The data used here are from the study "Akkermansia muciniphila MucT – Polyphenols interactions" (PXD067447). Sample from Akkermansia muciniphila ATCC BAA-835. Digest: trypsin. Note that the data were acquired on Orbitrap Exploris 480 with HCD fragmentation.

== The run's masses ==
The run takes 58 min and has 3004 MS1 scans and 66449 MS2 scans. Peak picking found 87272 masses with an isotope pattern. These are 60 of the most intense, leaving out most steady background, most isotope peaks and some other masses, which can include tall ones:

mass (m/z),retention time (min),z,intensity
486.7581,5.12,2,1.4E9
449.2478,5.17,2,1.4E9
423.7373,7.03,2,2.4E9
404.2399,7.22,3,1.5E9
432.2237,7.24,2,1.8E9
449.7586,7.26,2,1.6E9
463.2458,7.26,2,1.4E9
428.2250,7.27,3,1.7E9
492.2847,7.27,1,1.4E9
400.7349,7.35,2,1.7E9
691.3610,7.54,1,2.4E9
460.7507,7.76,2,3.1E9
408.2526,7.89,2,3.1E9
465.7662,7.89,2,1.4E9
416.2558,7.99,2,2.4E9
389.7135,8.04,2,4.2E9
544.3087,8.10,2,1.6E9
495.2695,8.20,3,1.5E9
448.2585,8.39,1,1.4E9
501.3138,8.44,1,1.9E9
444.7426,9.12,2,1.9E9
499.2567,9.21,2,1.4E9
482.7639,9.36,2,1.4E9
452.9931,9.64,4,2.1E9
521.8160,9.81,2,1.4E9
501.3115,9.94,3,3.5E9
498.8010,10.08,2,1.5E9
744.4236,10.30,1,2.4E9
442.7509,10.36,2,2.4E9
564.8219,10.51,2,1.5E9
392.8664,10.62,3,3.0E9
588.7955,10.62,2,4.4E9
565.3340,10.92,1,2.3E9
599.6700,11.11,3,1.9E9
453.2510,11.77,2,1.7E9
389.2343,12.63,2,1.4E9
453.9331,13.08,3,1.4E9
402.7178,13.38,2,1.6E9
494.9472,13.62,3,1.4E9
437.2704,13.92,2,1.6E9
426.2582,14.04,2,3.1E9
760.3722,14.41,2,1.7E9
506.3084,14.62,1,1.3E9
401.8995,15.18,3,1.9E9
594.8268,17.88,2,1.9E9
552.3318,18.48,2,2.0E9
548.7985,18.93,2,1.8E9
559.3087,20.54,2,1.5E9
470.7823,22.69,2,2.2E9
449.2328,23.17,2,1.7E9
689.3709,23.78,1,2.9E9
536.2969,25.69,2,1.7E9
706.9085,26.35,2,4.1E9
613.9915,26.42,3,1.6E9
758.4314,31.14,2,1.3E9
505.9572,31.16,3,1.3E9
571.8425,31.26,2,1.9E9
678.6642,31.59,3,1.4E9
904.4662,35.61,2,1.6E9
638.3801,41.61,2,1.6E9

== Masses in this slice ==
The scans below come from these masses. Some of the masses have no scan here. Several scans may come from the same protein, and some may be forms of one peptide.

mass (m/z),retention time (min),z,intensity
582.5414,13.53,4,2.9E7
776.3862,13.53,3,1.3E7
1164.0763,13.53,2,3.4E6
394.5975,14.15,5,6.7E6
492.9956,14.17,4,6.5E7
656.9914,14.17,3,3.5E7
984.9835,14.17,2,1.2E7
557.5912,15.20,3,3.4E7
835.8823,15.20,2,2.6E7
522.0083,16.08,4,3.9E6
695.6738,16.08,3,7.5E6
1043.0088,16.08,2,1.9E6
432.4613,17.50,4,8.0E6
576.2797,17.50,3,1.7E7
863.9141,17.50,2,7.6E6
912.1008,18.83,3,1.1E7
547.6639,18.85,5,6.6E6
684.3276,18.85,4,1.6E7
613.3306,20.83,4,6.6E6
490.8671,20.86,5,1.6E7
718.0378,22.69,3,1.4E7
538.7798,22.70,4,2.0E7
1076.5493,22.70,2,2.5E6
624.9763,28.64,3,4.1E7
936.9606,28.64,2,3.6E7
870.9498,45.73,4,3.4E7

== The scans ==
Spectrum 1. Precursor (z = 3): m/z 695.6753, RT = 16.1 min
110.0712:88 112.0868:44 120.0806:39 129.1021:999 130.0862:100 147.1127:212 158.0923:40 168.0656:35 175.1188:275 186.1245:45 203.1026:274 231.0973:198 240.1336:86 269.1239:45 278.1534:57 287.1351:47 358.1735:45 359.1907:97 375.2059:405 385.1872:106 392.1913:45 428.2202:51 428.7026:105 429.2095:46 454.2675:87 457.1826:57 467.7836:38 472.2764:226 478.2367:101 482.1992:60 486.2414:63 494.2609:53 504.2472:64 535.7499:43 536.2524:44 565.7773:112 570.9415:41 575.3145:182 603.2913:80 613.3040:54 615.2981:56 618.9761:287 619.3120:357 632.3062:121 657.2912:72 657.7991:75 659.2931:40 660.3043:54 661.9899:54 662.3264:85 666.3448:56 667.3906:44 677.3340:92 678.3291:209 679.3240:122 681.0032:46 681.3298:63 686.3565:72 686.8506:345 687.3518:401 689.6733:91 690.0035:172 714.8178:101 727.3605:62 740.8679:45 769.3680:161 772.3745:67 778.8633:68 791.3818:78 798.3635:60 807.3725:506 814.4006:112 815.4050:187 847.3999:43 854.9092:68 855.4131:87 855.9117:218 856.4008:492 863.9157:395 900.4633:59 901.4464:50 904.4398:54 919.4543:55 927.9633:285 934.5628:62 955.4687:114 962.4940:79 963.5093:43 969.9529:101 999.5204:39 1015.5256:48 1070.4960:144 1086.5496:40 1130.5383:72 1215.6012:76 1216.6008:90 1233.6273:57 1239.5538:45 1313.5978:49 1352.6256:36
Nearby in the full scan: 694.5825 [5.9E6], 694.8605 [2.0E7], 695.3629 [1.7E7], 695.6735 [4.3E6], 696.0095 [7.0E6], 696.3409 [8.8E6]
Peptide matches:
#1 TEKLGKDGWDVSHQEPMK | very strong, 99%
Annotation: 110.0712 immonium H | 129.1021 y1-H2O | 130.0862 y1-NH3 | 147.1127 y1 | 186.1245 internal GK | 203.1026 a2 | 231.0973 b2 | 278.1534 y2 | 358.1735 internal GKDG | 359.1907 b3 | 375.2059 y3 | 385.1872 y6++ | 428.7026 y7++ | 454.2675 b4-H2O | 472.2764 b4 | 478.2367 y8++ | 482.1992 internal SHQE | 486.2414 y4-H2O | 504.2472 y4 | 535.7499 y9++ | 536.2524 y9++ isotope | 565.7773 b10++ | 618.9761 y16+++ | 619.3120 y16+++ isotope | 632.3062 y5 | 661.9899 y17+++ | 662.3264 y17+++ isotope | 689.6733 precursor-H2O+++ | 690.0035 precursor-NH3+++ | 714.8178 y12++ | 727.3605 b13++ | 769.3680 y6 | 778.8633 y13++ | 791.3818 b14++ | 798.3635 y14-H2O++ | 807.3725 y14++ | 847.3999 b15-NH3++ | 854.9092 y15-H2O++ | 855.4131 y15-H2O++ isotope | 855.9117 b15++ | 856.4008 y7 | 863.9157 y15++ | 904.4398 b16++ | 919.4543 y16-NH3++ | 927.9633 y16++ | 955.4687 y8 | 969.9529 b17++ | 1015.5256 b9 | 1070.4960 y9 | 1130.5383 b10 | 1239.5538 y10-NH3 | 1313.5978 y11

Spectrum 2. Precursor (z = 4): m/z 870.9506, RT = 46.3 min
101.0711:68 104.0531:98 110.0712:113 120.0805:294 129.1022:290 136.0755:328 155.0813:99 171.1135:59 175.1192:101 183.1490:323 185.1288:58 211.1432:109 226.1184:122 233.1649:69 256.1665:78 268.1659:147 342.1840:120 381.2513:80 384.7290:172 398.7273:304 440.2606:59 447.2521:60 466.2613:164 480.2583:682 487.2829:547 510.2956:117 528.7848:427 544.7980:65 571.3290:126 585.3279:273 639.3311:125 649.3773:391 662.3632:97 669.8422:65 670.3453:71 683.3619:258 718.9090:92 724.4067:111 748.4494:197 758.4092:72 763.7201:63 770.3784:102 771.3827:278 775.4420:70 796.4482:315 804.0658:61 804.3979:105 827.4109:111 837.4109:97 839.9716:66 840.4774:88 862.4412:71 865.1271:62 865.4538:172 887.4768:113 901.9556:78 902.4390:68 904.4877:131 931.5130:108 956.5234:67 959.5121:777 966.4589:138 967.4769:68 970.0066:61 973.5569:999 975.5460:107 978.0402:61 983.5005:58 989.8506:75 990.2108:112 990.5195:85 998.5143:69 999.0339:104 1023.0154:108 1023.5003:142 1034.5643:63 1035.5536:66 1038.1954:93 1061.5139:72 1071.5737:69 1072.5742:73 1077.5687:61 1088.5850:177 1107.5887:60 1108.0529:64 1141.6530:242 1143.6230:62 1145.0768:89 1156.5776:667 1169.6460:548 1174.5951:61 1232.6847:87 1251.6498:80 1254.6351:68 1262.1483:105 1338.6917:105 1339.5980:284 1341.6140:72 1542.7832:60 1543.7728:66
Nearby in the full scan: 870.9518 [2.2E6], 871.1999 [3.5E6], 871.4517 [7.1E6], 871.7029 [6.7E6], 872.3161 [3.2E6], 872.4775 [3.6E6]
Peptide matches:
#1 FIREHLYPIPGLLEEMGFSYDPQVGAFKAR | very strong, 99%
Annotation: 101.0711 immonium Q | 104.0531 immonium M | 110.0712 immonium H | 120.0805 immonium F | 136.0755 immonium Y | 155.0813 internal PG | 171.1135 internal GL | 175.1192 y1 | 183.1490 internal PI-CO | 211.1432 internal PI | 226.1184 internal PQ | 233.1649 a2 | 268.1659 internal IPG | 342.1840 b5++ | 381.2513 internal IPGL | 398.7273 b6++ | 480.2583 b7++ | 487.2829 y9++ | 510.2956 internal PGLLE | 528.7848 b8++ | 544.7980 y10++ | 585.3279 b9++ | 639.3311 internal PGLLEE | 649.3773 y6 | 662.3632 b11++ | 669.8422 y12++ | 670.3453 y12++ isotope | 683.3619 b5 | 718.9090 b12++ | 748.4494 y7 | 771.3827 y21+++ | 775.4420 b13++ | 796.4482 b6 | 837.4109 y15++ | 839.9716 b14++ | 840.4774 b14++ isotope | 904.4877 b15++ | 931.5130 a7 | 956.5234 y9-NH3 | 959.5121 b7 | 966.4589 y17++ | 970.0066 b16++ | 973.5569 y9 | 998.5143 b17++ | 1071.5737 y10-NH3 | 1072.5742 y10-NH3 isotope | 1088.5850 y10 | 1108.0529 y20++ | 1141.6530 a9 | 1156.5776 y21++ | 1169.6460 b9 | 1251.6498 y11 | 1254.6351 b21++ | 1338.6917 y12 | 1542.7832 y14
Further peaks fit a co-eluting peptide: LAALFDEHGALDRLQGFVSGHACALYGLNPPAR, charge 4, m/z 870.70; its peaks: 185.1288 b2 | 256.1665 b3 | 440.2606 y4 | 724.4067 y7 | 887.4768 y8

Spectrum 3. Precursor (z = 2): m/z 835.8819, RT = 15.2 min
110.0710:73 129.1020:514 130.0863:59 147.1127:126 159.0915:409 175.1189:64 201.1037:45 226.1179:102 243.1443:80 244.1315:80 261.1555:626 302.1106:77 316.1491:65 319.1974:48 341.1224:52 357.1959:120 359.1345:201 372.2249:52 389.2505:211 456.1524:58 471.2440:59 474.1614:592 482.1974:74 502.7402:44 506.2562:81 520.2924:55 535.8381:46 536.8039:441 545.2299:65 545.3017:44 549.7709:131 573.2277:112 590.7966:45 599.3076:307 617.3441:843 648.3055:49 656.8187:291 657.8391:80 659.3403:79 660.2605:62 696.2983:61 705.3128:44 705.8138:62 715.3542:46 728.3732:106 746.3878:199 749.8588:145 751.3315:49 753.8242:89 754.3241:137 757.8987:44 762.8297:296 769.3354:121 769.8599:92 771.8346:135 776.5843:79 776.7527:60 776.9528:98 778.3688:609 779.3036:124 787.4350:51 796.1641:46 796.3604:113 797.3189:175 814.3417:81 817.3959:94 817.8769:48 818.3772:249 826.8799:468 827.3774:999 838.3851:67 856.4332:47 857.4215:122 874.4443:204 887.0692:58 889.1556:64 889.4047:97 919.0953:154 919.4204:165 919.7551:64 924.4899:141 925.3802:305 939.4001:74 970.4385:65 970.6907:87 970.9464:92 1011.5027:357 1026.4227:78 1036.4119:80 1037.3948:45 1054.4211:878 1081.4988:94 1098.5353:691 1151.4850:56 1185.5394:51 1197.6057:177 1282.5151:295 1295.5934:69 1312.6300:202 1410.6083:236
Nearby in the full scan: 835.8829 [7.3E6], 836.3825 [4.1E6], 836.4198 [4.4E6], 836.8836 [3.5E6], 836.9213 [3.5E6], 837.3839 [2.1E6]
Peptide matches:
#1 DGWDVSHQEPMKNK | very strong, 99%
Annotation: 110.0710 immonium H | 129.1020 y1-H2O | 130.0863 y1-NH3 | 147.1127 y1 | 159.0915 immonium W | 243.1443 y2-H2O | 244.1315 y2-NH3 | 261.1555 y2 | 302.1106 internal WD | 341.1224 b3-H2O | 357.1959 internal PMK | 359.1345 b3 | 372.2249 y3-NH3 | 389.2505 y3 | 456.1524 b4-H2O | 474.1614 b4 | 482.1974 internal SHQE | 506.2562 y8++ | 520.2924 y4 | 549.7709 y9++ | 573.2277 b5 | 590.7966 y10-NH3++ | 599.3076 y10++ | 617.3441 y5 | 648.3055 y11-NH3++ | 656.8187 y11++ | 660.2605 b6 | 705.8138 b12++ | 728.3732 y6-H2O | 746.3878 y6 | 749.8588 y12++ | 753.8242 b13-H2O++ | 754.3241 b13-H2O++ isotope | 762.8297 b13++ | 769.8599 y13-NH3++ | 778.3688 y13++ | 779.3036 b7-H2O | 797.3189 b7 | 826.8799 precursor-H2O++ | 856.4332 y7-H2O | 857.4215 y7-NH3 | 874.4443 y7 | 925.3802 b8 | 1011.5027 y8 | 1026.4227 a9 | 1036.4119 b9-H2O | 1037.3948 b9-NH3 | 1054.4211 b9 | 1081.4988 y9-NH3 | 1098.5353 y9 | 1197.6057 y10 | 1282.5151 b11 | 1295.5934 y11-NH3 | 1312.6300 y11 | 1410.6083 b12

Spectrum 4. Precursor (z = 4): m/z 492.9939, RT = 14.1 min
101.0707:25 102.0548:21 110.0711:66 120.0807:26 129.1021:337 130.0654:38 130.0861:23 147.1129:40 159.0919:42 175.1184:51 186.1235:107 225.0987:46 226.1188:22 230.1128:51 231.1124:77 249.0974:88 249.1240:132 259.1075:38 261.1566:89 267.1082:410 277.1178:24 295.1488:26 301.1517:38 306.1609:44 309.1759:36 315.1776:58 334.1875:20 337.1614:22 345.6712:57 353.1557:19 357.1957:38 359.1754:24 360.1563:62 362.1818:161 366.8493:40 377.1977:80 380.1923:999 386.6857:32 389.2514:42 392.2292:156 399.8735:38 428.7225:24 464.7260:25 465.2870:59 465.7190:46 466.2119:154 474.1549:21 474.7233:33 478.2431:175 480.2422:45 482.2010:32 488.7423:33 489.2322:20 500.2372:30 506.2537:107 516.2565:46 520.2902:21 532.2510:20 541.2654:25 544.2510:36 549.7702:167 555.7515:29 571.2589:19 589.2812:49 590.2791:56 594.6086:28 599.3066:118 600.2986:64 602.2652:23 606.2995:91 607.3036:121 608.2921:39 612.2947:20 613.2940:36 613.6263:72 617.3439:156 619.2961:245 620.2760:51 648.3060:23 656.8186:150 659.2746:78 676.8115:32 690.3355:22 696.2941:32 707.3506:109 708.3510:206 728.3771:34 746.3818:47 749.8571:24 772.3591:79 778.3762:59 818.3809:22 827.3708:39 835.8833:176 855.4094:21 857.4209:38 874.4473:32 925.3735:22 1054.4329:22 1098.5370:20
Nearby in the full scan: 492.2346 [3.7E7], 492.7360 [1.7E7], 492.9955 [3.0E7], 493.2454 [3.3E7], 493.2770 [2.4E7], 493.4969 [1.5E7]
Relative to scan 3, this peptide measures about 298.20 Da heavier. The peaks in common include scan 3's y7, y8++, y9, y9++, y10++, y11++, y12++ and y13++. Moved by the same mass: that scan's b4 to 772.3591 (b7 here).
Peptide matches:
#1 LGKDGWDVSHQEPMKNK | very strong, 99%
Annotation: 101.0707 immonium Q | 102.0548 immonium E | 110.0711 immonium H | 129.1021 y1-H2O | 130.0861 y1-NH3 | 147.1129 y1 | 159.0919 immonium W | 261.1566 y2 | 301.1517 internal GKD | 309.1759 y5++ | 353.1557 internal SHQ | 357.1957 internal PMK | 366.8493 y9+++ | 386.6857 b7++ | 389.2514 y3 | 399.8735 y10+++ | 428.7225 y7-H2O++ | 464.7260 y16++++ | 482.2010 internal SHQE | 488.7423 precursor-NH3++++ | 500.2372 y12+++ | 506.2537 y8++ | 520.2902 y4 | 541.2654 y9-NH3++ | 549.7702 y9++ | 599.3066 y10++ | 600.2986 y15+++ | 608.2921 b16+++ | 612.2947 b11++ | 617.3439 y5 | 619.2961 y16+++ | 648.3060 y11-NH3++ | 656.8186 y11++ | 676.8115 b12++ | 728.3771 y6-H2O | 746.3818 y6 | 749.8571 y12++ | 772.3591 b7 | 778.3762 y13++ | 827.3708 y14-NH3++ | 835.8833 y14++ | 857.4209 y7-NH3 | 874.4473 y7 | 1098.5370 y9
Further peaks fit a co-eluting peptide: EFTQTAMR, charge 2, m/z 492.23; its peaks: 175.1184 y1 | 277.1178 b2 | 306.1609 y2 | 377.1977 y3 | 478.2431 y4 | 606.2995 y5 | 707.3506 y6

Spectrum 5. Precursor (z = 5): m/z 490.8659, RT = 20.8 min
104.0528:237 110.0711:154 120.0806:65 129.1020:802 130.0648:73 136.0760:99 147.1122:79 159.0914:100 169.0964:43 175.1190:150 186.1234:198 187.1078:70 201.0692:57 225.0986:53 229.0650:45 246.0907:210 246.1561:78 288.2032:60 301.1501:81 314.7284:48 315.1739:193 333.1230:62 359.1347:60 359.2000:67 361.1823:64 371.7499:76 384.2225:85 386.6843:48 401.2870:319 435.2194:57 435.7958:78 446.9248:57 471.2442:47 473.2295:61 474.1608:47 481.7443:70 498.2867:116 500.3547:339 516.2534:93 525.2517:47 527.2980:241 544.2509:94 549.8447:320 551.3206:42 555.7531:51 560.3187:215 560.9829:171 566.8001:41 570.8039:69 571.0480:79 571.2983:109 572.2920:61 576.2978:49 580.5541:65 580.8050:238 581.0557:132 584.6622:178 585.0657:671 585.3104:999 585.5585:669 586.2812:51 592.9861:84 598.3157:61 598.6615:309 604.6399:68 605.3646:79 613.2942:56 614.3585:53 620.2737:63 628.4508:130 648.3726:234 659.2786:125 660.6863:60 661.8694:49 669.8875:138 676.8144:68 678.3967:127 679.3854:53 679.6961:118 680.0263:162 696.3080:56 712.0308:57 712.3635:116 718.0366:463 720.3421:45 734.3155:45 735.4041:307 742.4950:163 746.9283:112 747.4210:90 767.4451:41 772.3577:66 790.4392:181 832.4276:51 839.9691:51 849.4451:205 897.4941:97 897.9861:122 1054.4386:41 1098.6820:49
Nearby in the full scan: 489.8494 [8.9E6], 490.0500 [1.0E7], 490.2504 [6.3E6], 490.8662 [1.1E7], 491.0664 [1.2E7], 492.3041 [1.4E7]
Relative to scan 4, this peptide measures about 481.35 Da heavier. Shared peaks include that scan's b7, b7++ and b12++. Shifted by that mass, divided by the ion's charge: scan 4's y1 to 628.4508 (y5 here), y2 to 742.4950 (y6 here), y5 to 1098.6820 (y9 here), y5++ to 549.8447 (y9++ here), y8++ to 746.9283 (y12++ here).
Peptide matches:
#1 LGKDGWDVSHQEPMKNKVLLR | very strong, 99%
Annotation: 104.0528 immonium M | 110.0711 immonium H | 159.0914 immonium W | 175.1190 y1 | 288.2032 y2 | 301.1501 internal GKD | 314.7284 y5++ | 359.1347 internal DGW | 371.7499 y6++ | 386.6843 b7++ | 401.2870 y3 | 435.7958 y7++ | 474.1608 internal DGWD | 498.2867 y12+++ | 500.3547 y4 | 527.2980 y13+++ | 549.8447 y9++ | 560.3187 y14+++ | 598.6615 y15+++ | 605.3646 y10-H2O++ | 628.4508 y5 | 660.6863 y16+++ | 669.8875 y11-NH3++ | 676.8144 b12++ | 678.3967 y11++ | 679.6961 y17+++ | 680.0263 y17+++ isotope | 718.0366 y18+++ | 742.4950 y6 | 746.9283 y12++ | 772.3577 b7 | 790.4392 y13++ | 839.9691 y14++ | 897.4941 y15++ | 1098.6820 y9
Further peaks fit a co-eluting peptide: MNSPASFVK, charge 2, m/z 490.75; its peaks: 147.1122 y1 | 246.0907 b2 | 333.1230 b3 | 551.3206 y5 | 648.3726 y6 | 735.4041 y7 | 849.4451 y8

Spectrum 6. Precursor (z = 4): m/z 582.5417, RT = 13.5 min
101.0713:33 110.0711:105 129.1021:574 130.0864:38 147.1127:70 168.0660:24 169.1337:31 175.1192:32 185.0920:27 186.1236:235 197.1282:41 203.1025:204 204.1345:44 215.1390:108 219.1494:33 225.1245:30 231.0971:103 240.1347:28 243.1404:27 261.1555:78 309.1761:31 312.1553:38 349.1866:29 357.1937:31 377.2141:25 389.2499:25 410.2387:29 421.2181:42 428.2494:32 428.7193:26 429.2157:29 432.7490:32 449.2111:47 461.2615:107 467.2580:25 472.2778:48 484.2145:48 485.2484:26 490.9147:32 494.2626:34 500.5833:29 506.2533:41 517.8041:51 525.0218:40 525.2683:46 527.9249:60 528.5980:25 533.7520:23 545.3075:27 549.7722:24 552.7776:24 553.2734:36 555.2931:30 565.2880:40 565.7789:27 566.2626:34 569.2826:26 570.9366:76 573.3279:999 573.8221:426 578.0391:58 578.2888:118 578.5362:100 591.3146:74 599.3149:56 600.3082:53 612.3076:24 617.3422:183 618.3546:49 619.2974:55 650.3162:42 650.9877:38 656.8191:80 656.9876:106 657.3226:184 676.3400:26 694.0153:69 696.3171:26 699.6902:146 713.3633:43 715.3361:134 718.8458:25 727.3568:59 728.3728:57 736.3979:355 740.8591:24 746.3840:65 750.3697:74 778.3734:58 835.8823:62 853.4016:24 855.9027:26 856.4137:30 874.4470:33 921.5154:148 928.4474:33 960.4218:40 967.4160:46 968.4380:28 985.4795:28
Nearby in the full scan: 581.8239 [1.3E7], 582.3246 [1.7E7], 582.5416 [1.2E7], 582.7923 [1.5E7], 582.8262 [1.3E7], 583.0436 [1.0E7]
Against scan 1, this peptide measures about 242.13 Da heavier. Shared peaks include scan 1's b2, b4, b10++, b13++, b15++ and y1. Moved by the same mass, divided by the ion's charge: scan 1's y3 to 617.3422 (y5 here), y4 to 746.3840 (y6 here), y5 to 874.4470 (y7 here), y6++ to 506.2533 (y8++ here), y7++ to 549.7722 (y9++ here).
Peptide matches:
#1 TEKLGKDGWDVSHQEPMKNK | very strong, 99%
Annotation: 101.0713 immonium Q | 110.0711 immonium H | 129.1021 y1-H2O | 130.0864 y1-NH3 | 147.1127 y1 | 203.1025 a2 | 231.0971 b2 | 261.1555 y2 | 309.1761 y5++ | 357.1937 internal PMK | 389.2499 y3 | 428.7193 y7-H2O++ | 429.2157 y7-NH3++ | 472.2778 b4 | 485.2484 b13+++ | 506.2533 y8++ | 525.0218 y18++++ | 525.2683 y18++++ isotope | 527.9249 b14+++ | 549.7722 y9++ | 565.7789 b10++ | 570.9366 b15+++ | 578.0391 precursor-H2O++++ | 578.2888 precursor-NH3++++ | 578.5362 precursor-NH3++++ isotope | 599.3149 y10++ | 600.3082 y5-NH3 | 617.3422 y5 | 619.2974 y16+++ | 650.3162 b12-NH3++ | 656.8191 y11++ | 656.9876 y17+++ | 657.3226 y17+++ isotope | 699.6902 y18+++ | 718.8458 b13-NH3++ | 727.3568 b13++ | 728.3728 y6-H2O | 740.8591 y12-H2O++ | 746.3840 y6 | 778.3734 y13++ | 835.8823 y14++ | 855.9027 b15++ | 874.4470 y7 | 928.4474 y16++
Further peaks fit a co-eluting peptide: ELGKYPVTTR, charge 2, m/z 582.32; its peaks: 175.1192 y1 | 377.2141 y3 | 428.2494 b4 | 591.3146 b5 | 736.3979 y6 | 921.5154 y8

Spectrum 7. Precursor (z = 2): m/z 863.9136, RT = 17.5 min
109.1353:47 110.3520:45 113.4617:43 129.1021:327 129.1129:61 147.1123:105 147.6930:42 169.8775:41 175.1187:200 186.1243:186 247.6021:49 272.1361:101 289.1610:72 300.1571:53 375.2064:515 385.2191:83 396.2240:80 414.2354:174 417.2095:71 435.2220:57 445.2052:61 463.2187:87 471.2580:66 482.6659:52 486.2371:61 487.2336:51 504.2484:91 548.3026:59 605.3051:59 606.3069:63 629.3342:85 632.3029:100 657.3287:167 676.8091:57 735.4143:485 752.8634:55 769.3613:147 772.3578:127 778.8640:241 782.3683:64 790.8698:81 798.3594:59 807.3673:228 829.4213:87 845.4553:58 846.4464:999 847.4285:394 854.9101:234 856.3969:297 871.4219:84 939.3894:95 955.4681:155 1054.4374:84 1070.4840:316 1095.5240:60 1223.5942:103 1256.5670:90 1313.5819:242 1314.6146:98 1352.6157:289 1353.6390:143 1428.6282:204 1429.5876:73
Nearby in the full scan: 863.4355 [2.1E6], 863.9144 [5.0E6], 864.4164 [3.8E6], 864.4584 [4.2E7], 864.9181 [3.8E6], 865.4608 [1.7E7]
Compared with scan 4, this peptide measures about 242.13 Da lighter. The peaks in common include scan 4's b7, b12++ and y1. Shifted by that mass: scan 4's y5 to 375.2064 (y3 here), y6 to 504.2484 (y4 here), y7 to 632.3029 (y5 here), y9 to 856.3969 (y7 here).
Peptide matches:
#1 LGKDGWDVSHQEPMK | very strong, 99%
Annotation: 129.1021 y1-H2O | 147.1123 y1 | 186.1243 internal GK | 375.2064 y3 | 396.2240 b4-H2O | 414.2354 b4 | 471.2580 b5 | 486.2371 y4-H2O | 504.2484 y4 | 629.3342 a6 | 632.3029 y5 | 657.3287 b6 | 676.8091 b12++ | 769.3613 y6 | 772.3578 b7 | 778.8640 y13++ | 790.8698 b14++ | 798.3594 y14-H2O++ | 807.3673 y14++ | 854.9101 precursor-H2O++ | 856.3969 y7 | 871.4219 b8 | 955.4681 y8 | 1070.4840 y9 | 1095.5240 b10 | 1223.5942 b11 | 1256.5670 y10 | 1313.5819 y11 | 1352.6157 b12 | 1428.6282 y12

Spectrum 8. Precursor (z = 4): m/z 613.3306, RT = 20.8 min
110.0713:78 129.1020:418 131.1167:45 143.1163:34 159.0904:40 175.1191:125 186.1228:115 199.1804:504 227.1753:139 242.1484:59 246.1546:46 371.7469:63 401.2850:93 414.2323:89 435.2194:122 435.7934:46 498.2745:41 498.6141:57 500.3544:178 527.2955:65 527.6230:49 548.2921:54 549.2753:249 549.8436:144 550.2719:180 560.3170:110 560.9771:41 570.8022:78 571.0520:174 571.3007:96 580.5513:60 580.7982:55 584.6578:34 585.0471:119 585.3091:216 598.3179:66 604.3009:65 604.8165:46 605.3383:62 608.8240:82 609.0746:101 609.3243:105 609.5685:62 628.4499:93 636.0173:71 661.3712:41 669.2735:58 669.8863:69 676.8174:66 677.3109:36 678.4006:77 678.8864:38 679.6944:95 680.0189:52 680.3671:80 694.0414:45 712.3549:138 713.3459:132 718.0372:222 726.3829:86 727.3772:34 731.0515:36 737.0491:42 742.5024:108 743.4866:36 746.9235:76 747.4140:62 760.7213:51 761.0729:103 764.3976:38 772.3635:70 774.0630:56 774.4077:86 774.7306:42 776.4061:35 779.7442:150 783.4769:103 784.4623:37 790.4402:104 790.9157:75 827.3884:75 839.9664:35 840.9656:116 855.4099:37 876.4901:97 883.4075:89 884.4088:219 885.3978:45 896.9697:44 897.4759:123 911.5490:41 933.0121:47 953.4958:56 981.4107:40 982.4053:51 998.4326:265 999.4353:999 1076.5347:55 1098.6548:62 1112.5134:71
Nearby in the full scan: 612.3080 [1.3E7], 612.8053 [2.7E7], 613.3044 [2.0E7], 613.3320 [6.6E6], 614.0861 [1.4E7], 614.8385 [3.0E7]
Same neutral mass as scan 5, in a different charge state and at about the same time. Shared peaks include scan 5's y12++, y13++, y13+++, y14++, y14+++, y15++, y17+++ and y18+++.
Peptide matches:
#1 LGKDGWDVSHQEPMKNKVLLR | very strong, 99%
Annotation: 110.0713 immonium H | 143.1163 a2 | 159.0904 immonium W | 175.1191 y1 | 371.7469 y6++ | 401.2850 y3 | 414.2323 b4 | 435.7934 y7++ | 500.3544 y4 | 527.2955 y13+++ | 549.8436 y9++ | 560.3170 y14+++ | 570.8022 y19++++ | 571.0520 y19++++ isotope | 571.3007 y19++++ 2nd isotope | 608.8240 precursor-H2O++++ | 609.0746 precursor-NH3++++ | 609.3243 precursor-NH3++++ isotope | 628.4499 y5 | 669.8863 y11-NH3++ | 676.8174 b12++ | 678.4006 y11++ | 679.6944 y17+++ | 718.0372 y18+++ | 742.5024 y6 | 746.9235 y12++ | 760.7213 y19+++ | 772.3635 b7 | 779.7442 y20+++ | 790.4402 y13++ | 839.9664 y14++ | 897.4759 y15++ | 1076.5347 y18++

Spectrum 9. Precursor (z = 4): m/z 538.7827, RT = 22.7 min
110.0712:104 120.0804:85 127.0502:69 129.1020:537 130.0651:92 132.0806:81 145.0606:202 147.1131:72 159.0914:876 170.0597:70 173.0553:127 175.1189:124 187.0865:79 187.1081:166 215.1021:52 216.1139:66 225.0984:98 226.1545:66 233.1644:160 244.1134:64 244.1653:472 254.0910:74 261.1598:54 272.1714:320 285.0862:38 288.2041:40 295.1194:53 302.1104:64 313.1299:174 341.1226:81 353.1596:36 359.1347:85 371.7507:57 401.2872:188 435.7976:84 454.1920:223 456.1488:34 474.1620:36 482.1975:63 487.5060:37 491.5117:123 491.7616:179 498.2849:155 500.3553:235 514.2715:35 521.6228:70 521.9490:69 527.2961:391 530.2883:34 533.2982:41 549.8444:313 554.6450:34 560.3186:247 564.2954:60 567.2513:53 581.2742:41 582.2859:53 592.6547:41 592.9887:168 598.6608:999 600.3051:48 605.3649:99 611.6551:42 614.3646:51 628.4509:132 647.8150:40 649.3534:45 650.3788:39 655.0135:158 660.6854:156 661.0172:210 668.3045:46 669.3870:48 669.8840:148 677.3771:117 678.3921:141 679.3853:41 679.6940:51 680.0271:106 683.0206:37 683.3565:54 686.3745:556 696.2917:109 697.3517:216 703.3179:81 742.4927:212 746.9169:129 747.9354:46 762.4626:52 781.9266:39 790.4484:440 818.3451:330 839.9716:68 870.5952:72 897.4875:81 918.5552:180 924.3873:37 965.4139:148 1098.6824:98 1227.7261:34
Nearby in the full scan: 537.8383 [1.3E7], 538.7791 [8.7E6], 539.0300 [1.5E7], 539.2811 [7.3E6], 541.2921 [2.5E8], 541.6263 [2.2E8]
Against scan 5, the neutral mass is about 298.19 Da lighter. Recurring here: that scan's y12+++, y13+++, y14++, y14+++, y15++, y15+++, y16+++ and y17+++. Moved by the same mass: scan 5's b7 to 474.1620 (b4 here).
Peptide matches:
#1 DGWDVSHQEPMKNKVLLR | very strong, 99%
Annotation: 110.0712 immonium H | 145.0606 a2 | 159.0914 immonium W | 173.0553 b2 | 175.1189 y1 | 187.1081 internal VS | 215.1021 internal DV | 225.0984 internal SH | 288.2041 y2 | 341.1226 b3-H2O | 353.1596 internal SHQ | 359.1347 b3 | 371.7507 y6++ | 401.2872 y3 | 435.7976 y7++ | 454.1920 b8-H2O++ | 456.1488 b4-H2O | 474.1620 b4 | 482.1975 internal SHQE | 498.2849 y12+++ | 500.3553 y4 | 527.2961 y13+++ | 549.8444 y9++ | 560.3186 y14+++ | 598.6608 y15+++ | 605.3649 y10-H2O++ | 614.3646 y10++ | 628.4509 y5 | 660.6854 y16+++ | 661.0172 y16+++ isotope | 669.3870 y11-H2O++ | 669.8840 y11-NH3++ | 678.3921 y11++ | 679.6940 y17+++ | 680.0271 y17+++ isotope | 742.4927 y6 | 746.9169 y12++ | 781.9266 y13-NH3++ | 839.9716 y14++ | 870.5952 y7 | 897.4875 y15++ | 1098.6824 y9 | 1227.7261 y10

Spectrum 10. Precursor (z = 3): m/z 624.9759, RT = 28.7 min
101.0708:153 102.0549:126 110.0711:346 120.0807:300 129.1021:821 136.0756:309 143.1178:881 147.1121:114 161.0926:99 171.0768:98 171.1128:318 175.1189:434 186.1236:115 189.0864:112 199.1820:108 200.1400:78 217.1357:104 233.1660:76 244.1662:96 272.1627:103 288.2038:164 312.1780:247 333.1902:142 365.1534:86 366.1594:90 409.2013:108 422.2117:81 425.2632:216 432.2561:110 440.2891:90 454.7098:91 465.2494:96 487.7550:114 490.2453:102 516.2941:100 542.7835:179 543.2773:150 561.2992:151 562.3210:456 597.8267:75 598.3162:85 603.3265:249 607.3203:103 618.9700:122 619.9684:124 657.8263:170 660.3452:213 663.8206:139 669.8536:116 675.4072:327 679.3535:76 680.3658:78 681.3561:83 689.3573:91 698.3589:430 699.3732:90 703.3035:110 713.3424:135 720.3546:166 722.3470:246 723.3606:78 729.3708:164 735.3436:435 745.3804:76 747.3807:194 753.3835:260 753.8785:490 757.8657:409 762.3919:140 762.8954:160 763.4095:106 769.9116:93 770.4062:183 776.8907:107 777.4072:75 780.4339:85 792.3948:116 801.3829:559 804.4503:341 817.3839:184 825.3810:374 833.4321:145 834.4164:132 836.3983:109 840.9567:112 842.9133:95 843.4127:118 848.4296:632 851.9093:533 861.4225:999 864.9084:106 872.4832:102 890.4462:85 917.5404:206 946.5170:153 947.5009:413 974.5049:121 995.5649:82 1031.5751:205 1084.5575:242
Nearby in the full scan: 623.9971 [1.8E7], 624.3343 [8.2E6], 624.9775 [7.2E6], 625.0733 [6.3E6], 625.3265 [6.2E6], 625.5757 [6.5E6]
Peptide matches:
#1 GLTSAETEHVLC[Propionamide]EVSAR | strong, 90%
Annotation: 102.0549 immonium E | 110.0711 immonium H | 143.1178 a2 | 171.1128 b2 | 175.1189 y1 | 244.1662 a3 | 272.1627 b3 | 333.1902 y3 | 432.2561 y4 | 454.7098 b9-H2O++ | 465.2494 y8-H2O++ | 542.7835 y9++ | 561.2992 y5 | 618.9700 precursor-H2O+++ | 657.8263 y11++ | 713.3424 y12-H2O++ | 722.3470 y12++ | 735.3436 y6 | 757.8657 y13++ | 801.3829 y14++ | 848.4296 y7 | 851.9093 y15++ | 947.5009 y8 | 1084.5575 y9

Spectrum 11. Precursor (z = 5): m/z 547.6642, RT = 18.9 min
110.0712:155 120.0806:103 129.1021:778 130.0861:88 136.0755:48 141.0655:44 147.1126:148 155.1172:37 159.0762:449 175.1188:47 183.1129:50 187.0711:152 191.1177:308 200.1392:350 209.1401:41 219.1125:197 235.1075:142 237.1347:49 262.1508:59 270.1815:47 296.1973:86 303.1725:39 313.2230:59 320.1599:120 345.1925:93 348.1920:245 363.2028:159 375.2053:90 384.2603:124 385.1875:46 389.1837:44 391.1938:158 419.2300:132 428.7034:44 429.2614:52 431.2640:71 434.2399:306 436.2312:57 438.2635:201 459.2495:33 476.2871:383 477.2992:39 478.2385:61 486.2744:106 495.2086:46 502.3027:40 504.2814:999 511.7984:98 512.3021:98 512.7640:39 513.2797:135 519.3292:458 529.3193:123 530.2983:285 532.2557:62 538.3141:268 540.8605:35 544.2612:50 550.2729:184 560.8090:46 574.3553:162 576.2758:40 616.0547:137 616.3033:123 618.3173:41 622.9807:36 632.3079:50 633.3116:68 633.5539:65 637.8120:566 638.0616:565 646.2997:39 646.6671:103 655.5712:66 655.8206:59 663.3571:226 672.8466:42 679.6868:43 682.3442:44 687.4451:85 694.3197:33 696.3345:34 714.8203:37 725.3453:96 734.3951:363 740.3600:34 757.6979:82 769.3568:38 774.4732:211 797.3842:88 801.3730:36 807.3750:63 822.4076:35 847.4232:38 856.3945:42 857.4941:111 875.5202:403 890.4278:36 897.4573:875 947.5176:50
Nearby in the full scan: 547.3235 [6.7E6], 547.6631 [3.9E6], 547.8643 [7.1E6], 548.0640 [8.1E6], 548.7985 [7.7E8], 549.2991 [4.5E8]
Against scan 1, this peptide measures about 649.28 Da heavier. Recurring here: scan 1's y5, y6, y6++, y7, y7++, y8++, y12++ and y14++. Shifted by that mass, divided by the ion's charge: scan 1's b10++ to 890.4278 (b16++ here).
Peptide matches:
#1 DASGYRTEKLGKDGWDVSHQEPMK | strong, 90%
Annotation: 110.0712 immonium H | 129.1021 y1-H2O | 130.0861 y1-NH3 | 136.0755 immonium Y | 147.1126 y1 | 159.0762 a2 | 187.0711 b2 | 375.2053 y3 | 385.1875 y6++ | 428.7034 y7++ | 436.2312 b12+++ | 478.2385 y8++ | 544.2612 precursor-NH3^5 | 576.2758 y15+++ | 632.3079 y5 | 714.8203 y12++ | 769.3568 y6 | 807.3750 y14++ | 856.3945 y7 | 890.4278 b16++

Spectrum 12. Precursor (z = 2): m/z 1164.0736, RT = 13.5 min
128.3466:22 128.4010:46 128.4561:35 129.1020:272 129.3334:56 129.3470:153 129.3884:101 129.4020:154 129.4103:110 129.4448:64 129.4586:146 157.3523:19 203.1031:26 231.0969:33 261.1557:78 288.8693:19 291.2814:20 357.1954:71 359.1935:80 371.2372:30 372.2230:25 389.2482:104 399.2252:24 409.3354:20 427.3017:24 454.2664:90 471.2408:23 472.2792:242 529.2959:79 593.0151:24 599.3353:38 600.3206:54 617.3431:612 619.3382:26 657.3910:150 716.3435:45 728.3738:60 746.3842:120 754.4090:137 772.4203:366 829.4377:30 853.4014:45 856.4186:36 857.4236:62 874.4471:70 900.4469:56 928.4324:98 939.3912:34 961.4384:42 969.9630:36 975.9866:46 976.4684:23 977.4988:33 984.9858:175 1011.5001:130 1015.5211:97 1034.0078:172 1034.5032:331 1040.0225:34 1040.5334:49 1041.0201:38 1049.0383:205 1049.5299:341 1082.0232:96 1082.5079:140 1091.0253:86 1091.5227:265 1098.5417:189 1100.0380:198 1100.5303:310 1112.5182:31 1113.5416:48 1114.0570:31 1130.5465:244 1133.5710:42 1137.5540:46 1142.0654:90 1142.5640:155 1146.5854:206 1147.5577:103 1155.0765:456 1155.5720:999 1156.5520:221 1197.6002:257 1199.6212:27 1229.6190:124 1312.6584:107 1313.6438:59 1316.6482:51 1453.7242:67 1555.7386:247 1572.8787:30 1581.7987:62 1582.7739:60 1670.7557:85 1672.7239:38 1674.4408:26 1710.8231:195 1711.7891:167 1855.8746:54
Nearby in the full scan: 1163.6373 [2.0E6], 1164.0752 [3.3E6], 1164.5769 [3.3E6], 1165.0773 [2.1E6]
Same neutral mass as scan 6, at another charge and at about the same time. The peaks in common include scan 6's b2, b4, y2, y3, y5, y6, y7 and y16++.
Peptide matches:
#1 TEKLGKDGWDVSHQEPMKNK | very strong, 99%
Annotation: 129.1020 y1-H2O | 203.1031 a2 | 231.0969 b2 | 261.1557 y2 | 357.1954 internal PMK | 359.1935 b3 | 371.2372 y3-H2O | 372.2230 y3-NH3 | 389.2482 y3 | 427.3017 internal KLGK | 454.2664 b4-H2O | 471.2408 internal PMKN | 472.2792 b4 | 529.2959 b5 | 600.3206 y5-NH3 | 617.3431 y5 | 657.3910 b6 | 728.3738 y6-H2O | 746.3842 y6 | 754.4090 b7-H2O | 772.4203 b7 | 829.4377 b8 | 856.4186 y7-H2O | 857.4236 y7-NH3 | 874.4471 y7 | 928.4324 y16++ | 961.4384 b17-NH3++ | 969.9630 b17++ | 975.9866 y17-H2O++ | 976.4684 y17-NH3++ | 984.9858 y17++ | 1011.5001 y8 | 1015.5211 b9 | 1034.0078 b18++ | 1034.5032 b18++ isotope | 1040.0225 y18-H2O++ | 1040.5334 y18-NH3++ | 1049.0383 y18++ | 1082.0232 b19-H2O++ | 1082.5079 b19-NH3++ | 1091.0253 b19++ | 1098.5417 y9 | 1112.5182 b10-H2O | 1113.5416 y19++ | 1130.5465 b10 | 1155.0765 precursor-H2O++ | 1155.5720 precursor-NH3++ | 1197.6002 y10 | 1229.6190 b11 | 1316.6482 b12 | 1453.7242 b13 | 1555.7386 y13 | 1670.7557 y14 | 1710.8231 b15 | 1855.8746 y16

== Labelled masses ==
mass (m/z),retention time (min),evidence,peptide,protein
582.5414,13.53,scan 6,TEKLGKDGWDVSHQEPMKNK,Non-specific serine/threonine protein kinase (B2UMN1)
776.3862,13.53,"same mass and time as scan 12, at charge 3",TEKLGKDGWDVSHQEPMKNK,Non-specific serine/threonine protein kinase (B2UMN1)
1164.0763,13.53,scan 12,TEKLGKDGWDVSHQEPMKNK,Non-specific serine/threonine protein kinase (B2UMN1)
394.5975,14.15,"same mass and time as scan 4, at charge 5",LGKDGWDVSHQEPMKNK,Non-specific serine/threonine protein kinase (B2UMN1)
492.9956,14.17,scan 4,LGKDGWDVSHQEPMKNK,Non-specific serine/threonine protein kinase (B2UMN1)
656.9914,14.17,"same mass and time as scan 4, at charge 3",LGKDGWDVSHQEPMKNK,Non-specific serine/threonine protein kinase (B2UMN1)
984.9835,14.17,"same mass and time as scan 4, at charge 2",LGKDGWDVSHQEPMKNK,Non-specific serine/threonine protein kinase (B2UMN1)
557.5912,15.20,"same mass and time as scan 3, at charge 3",DGWDVSHQEPMKNK,Non-specific serine/threonine protein kinase (B2UMN1)
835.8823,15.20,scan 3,DGWDVSHQEPMKNK,Non-specific serine/threonine protein kinase (B2UMN1)
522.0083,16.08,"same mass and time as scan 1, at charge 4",TEKLGKDGWDVSHQEPMK,Non-specific serine/threonine protein kinase (B2UMN1)
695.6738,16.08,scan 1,TEKLGKDGWDVSHQEPMK,Non-specific serine/threonine protein kinase (B2UMN1)
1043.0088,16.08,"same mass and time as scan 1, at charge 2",TEKLGKDGWDVSHQEPMK,Non-specific serine/threonine protein kinase (B2UMN1)
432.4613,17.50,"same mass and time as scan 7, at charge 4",LGKDGWDVSHQEPMK,Non-specific serine/threonine protein kinase (B2UMN1)
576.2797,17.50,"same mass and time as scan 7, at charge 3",LGKDGWDVSHQEPMK,Non-specific serine/threonine protein kinase (B2UMN1)
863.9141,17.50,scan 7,LGKDGWDVSHQEPMK,Non-specific serine/threonine protein kinase (B2UMN1)
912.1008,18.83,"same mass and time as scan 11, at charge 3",DASGYRTEKLGKDGWDVSHQEPMK,Non-specific serine/threonine protein kinase (B2UMN1)
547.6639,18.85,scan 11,DASGYRTEKLGKDGWDVSHQEPMK,Non-specific serine/threonine protein kinase (B2UMN1)
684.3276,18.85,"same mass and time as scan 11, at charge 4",DASGYRTEKLGKDGWDVSHQEPMK,Non-specific serine/threonine protein kinase (B2UMN1)
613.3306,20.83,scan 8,LGKDGWDVSHQEPMKNKVLLR,Non-specific serine/threonine protein kinase (B2UMN1)
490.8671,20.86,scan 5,LGKDGWDVSHQEPMKNKVLLR,Non-specific serine/threonine protein kinase (B2UMN1)
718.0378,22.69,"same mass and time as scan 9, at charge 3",DGWDVSHQEPMKNKVLLR,Non-specific serine/threonine protein kinase (B2UMN1)
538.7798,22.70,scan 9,DGWDVSHQEPMKNKVLLR,Non-specific serine/threonine protein kinase (B2UMN1)
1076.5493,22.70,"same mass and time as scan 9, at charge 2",DGWDVSHQEPMKNKVLLR,Non-specific serine/threonine protein kinase (B2UMN1)
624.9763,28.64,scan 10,GLTSAETEHVLC[Propionamide]EVSAR,Non-specific serine/threonine protein kinase (B2UMN1)
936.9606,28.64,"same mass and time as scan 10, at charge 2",GLTSAETEHVLC[Propionamide]EVSAR,Non-specific serine/threonine protein kinase (B2UMN1)
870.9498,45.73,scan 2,FIREHLYPIPGLLEEMGFSYDPQVGAFKAR,Non-specific serine/threonine protein kinase (B2UMN1)

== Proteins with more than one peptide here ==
- Scans 1, 2, 3, 4, 5, 6, 7, 8, 9, 10, 11 and 12: 10 peptides of Non-specific serine/threonine protein kinase (Amuc_1769, B2UMN1). These scans cover residues 459-535 of its 1171 residues.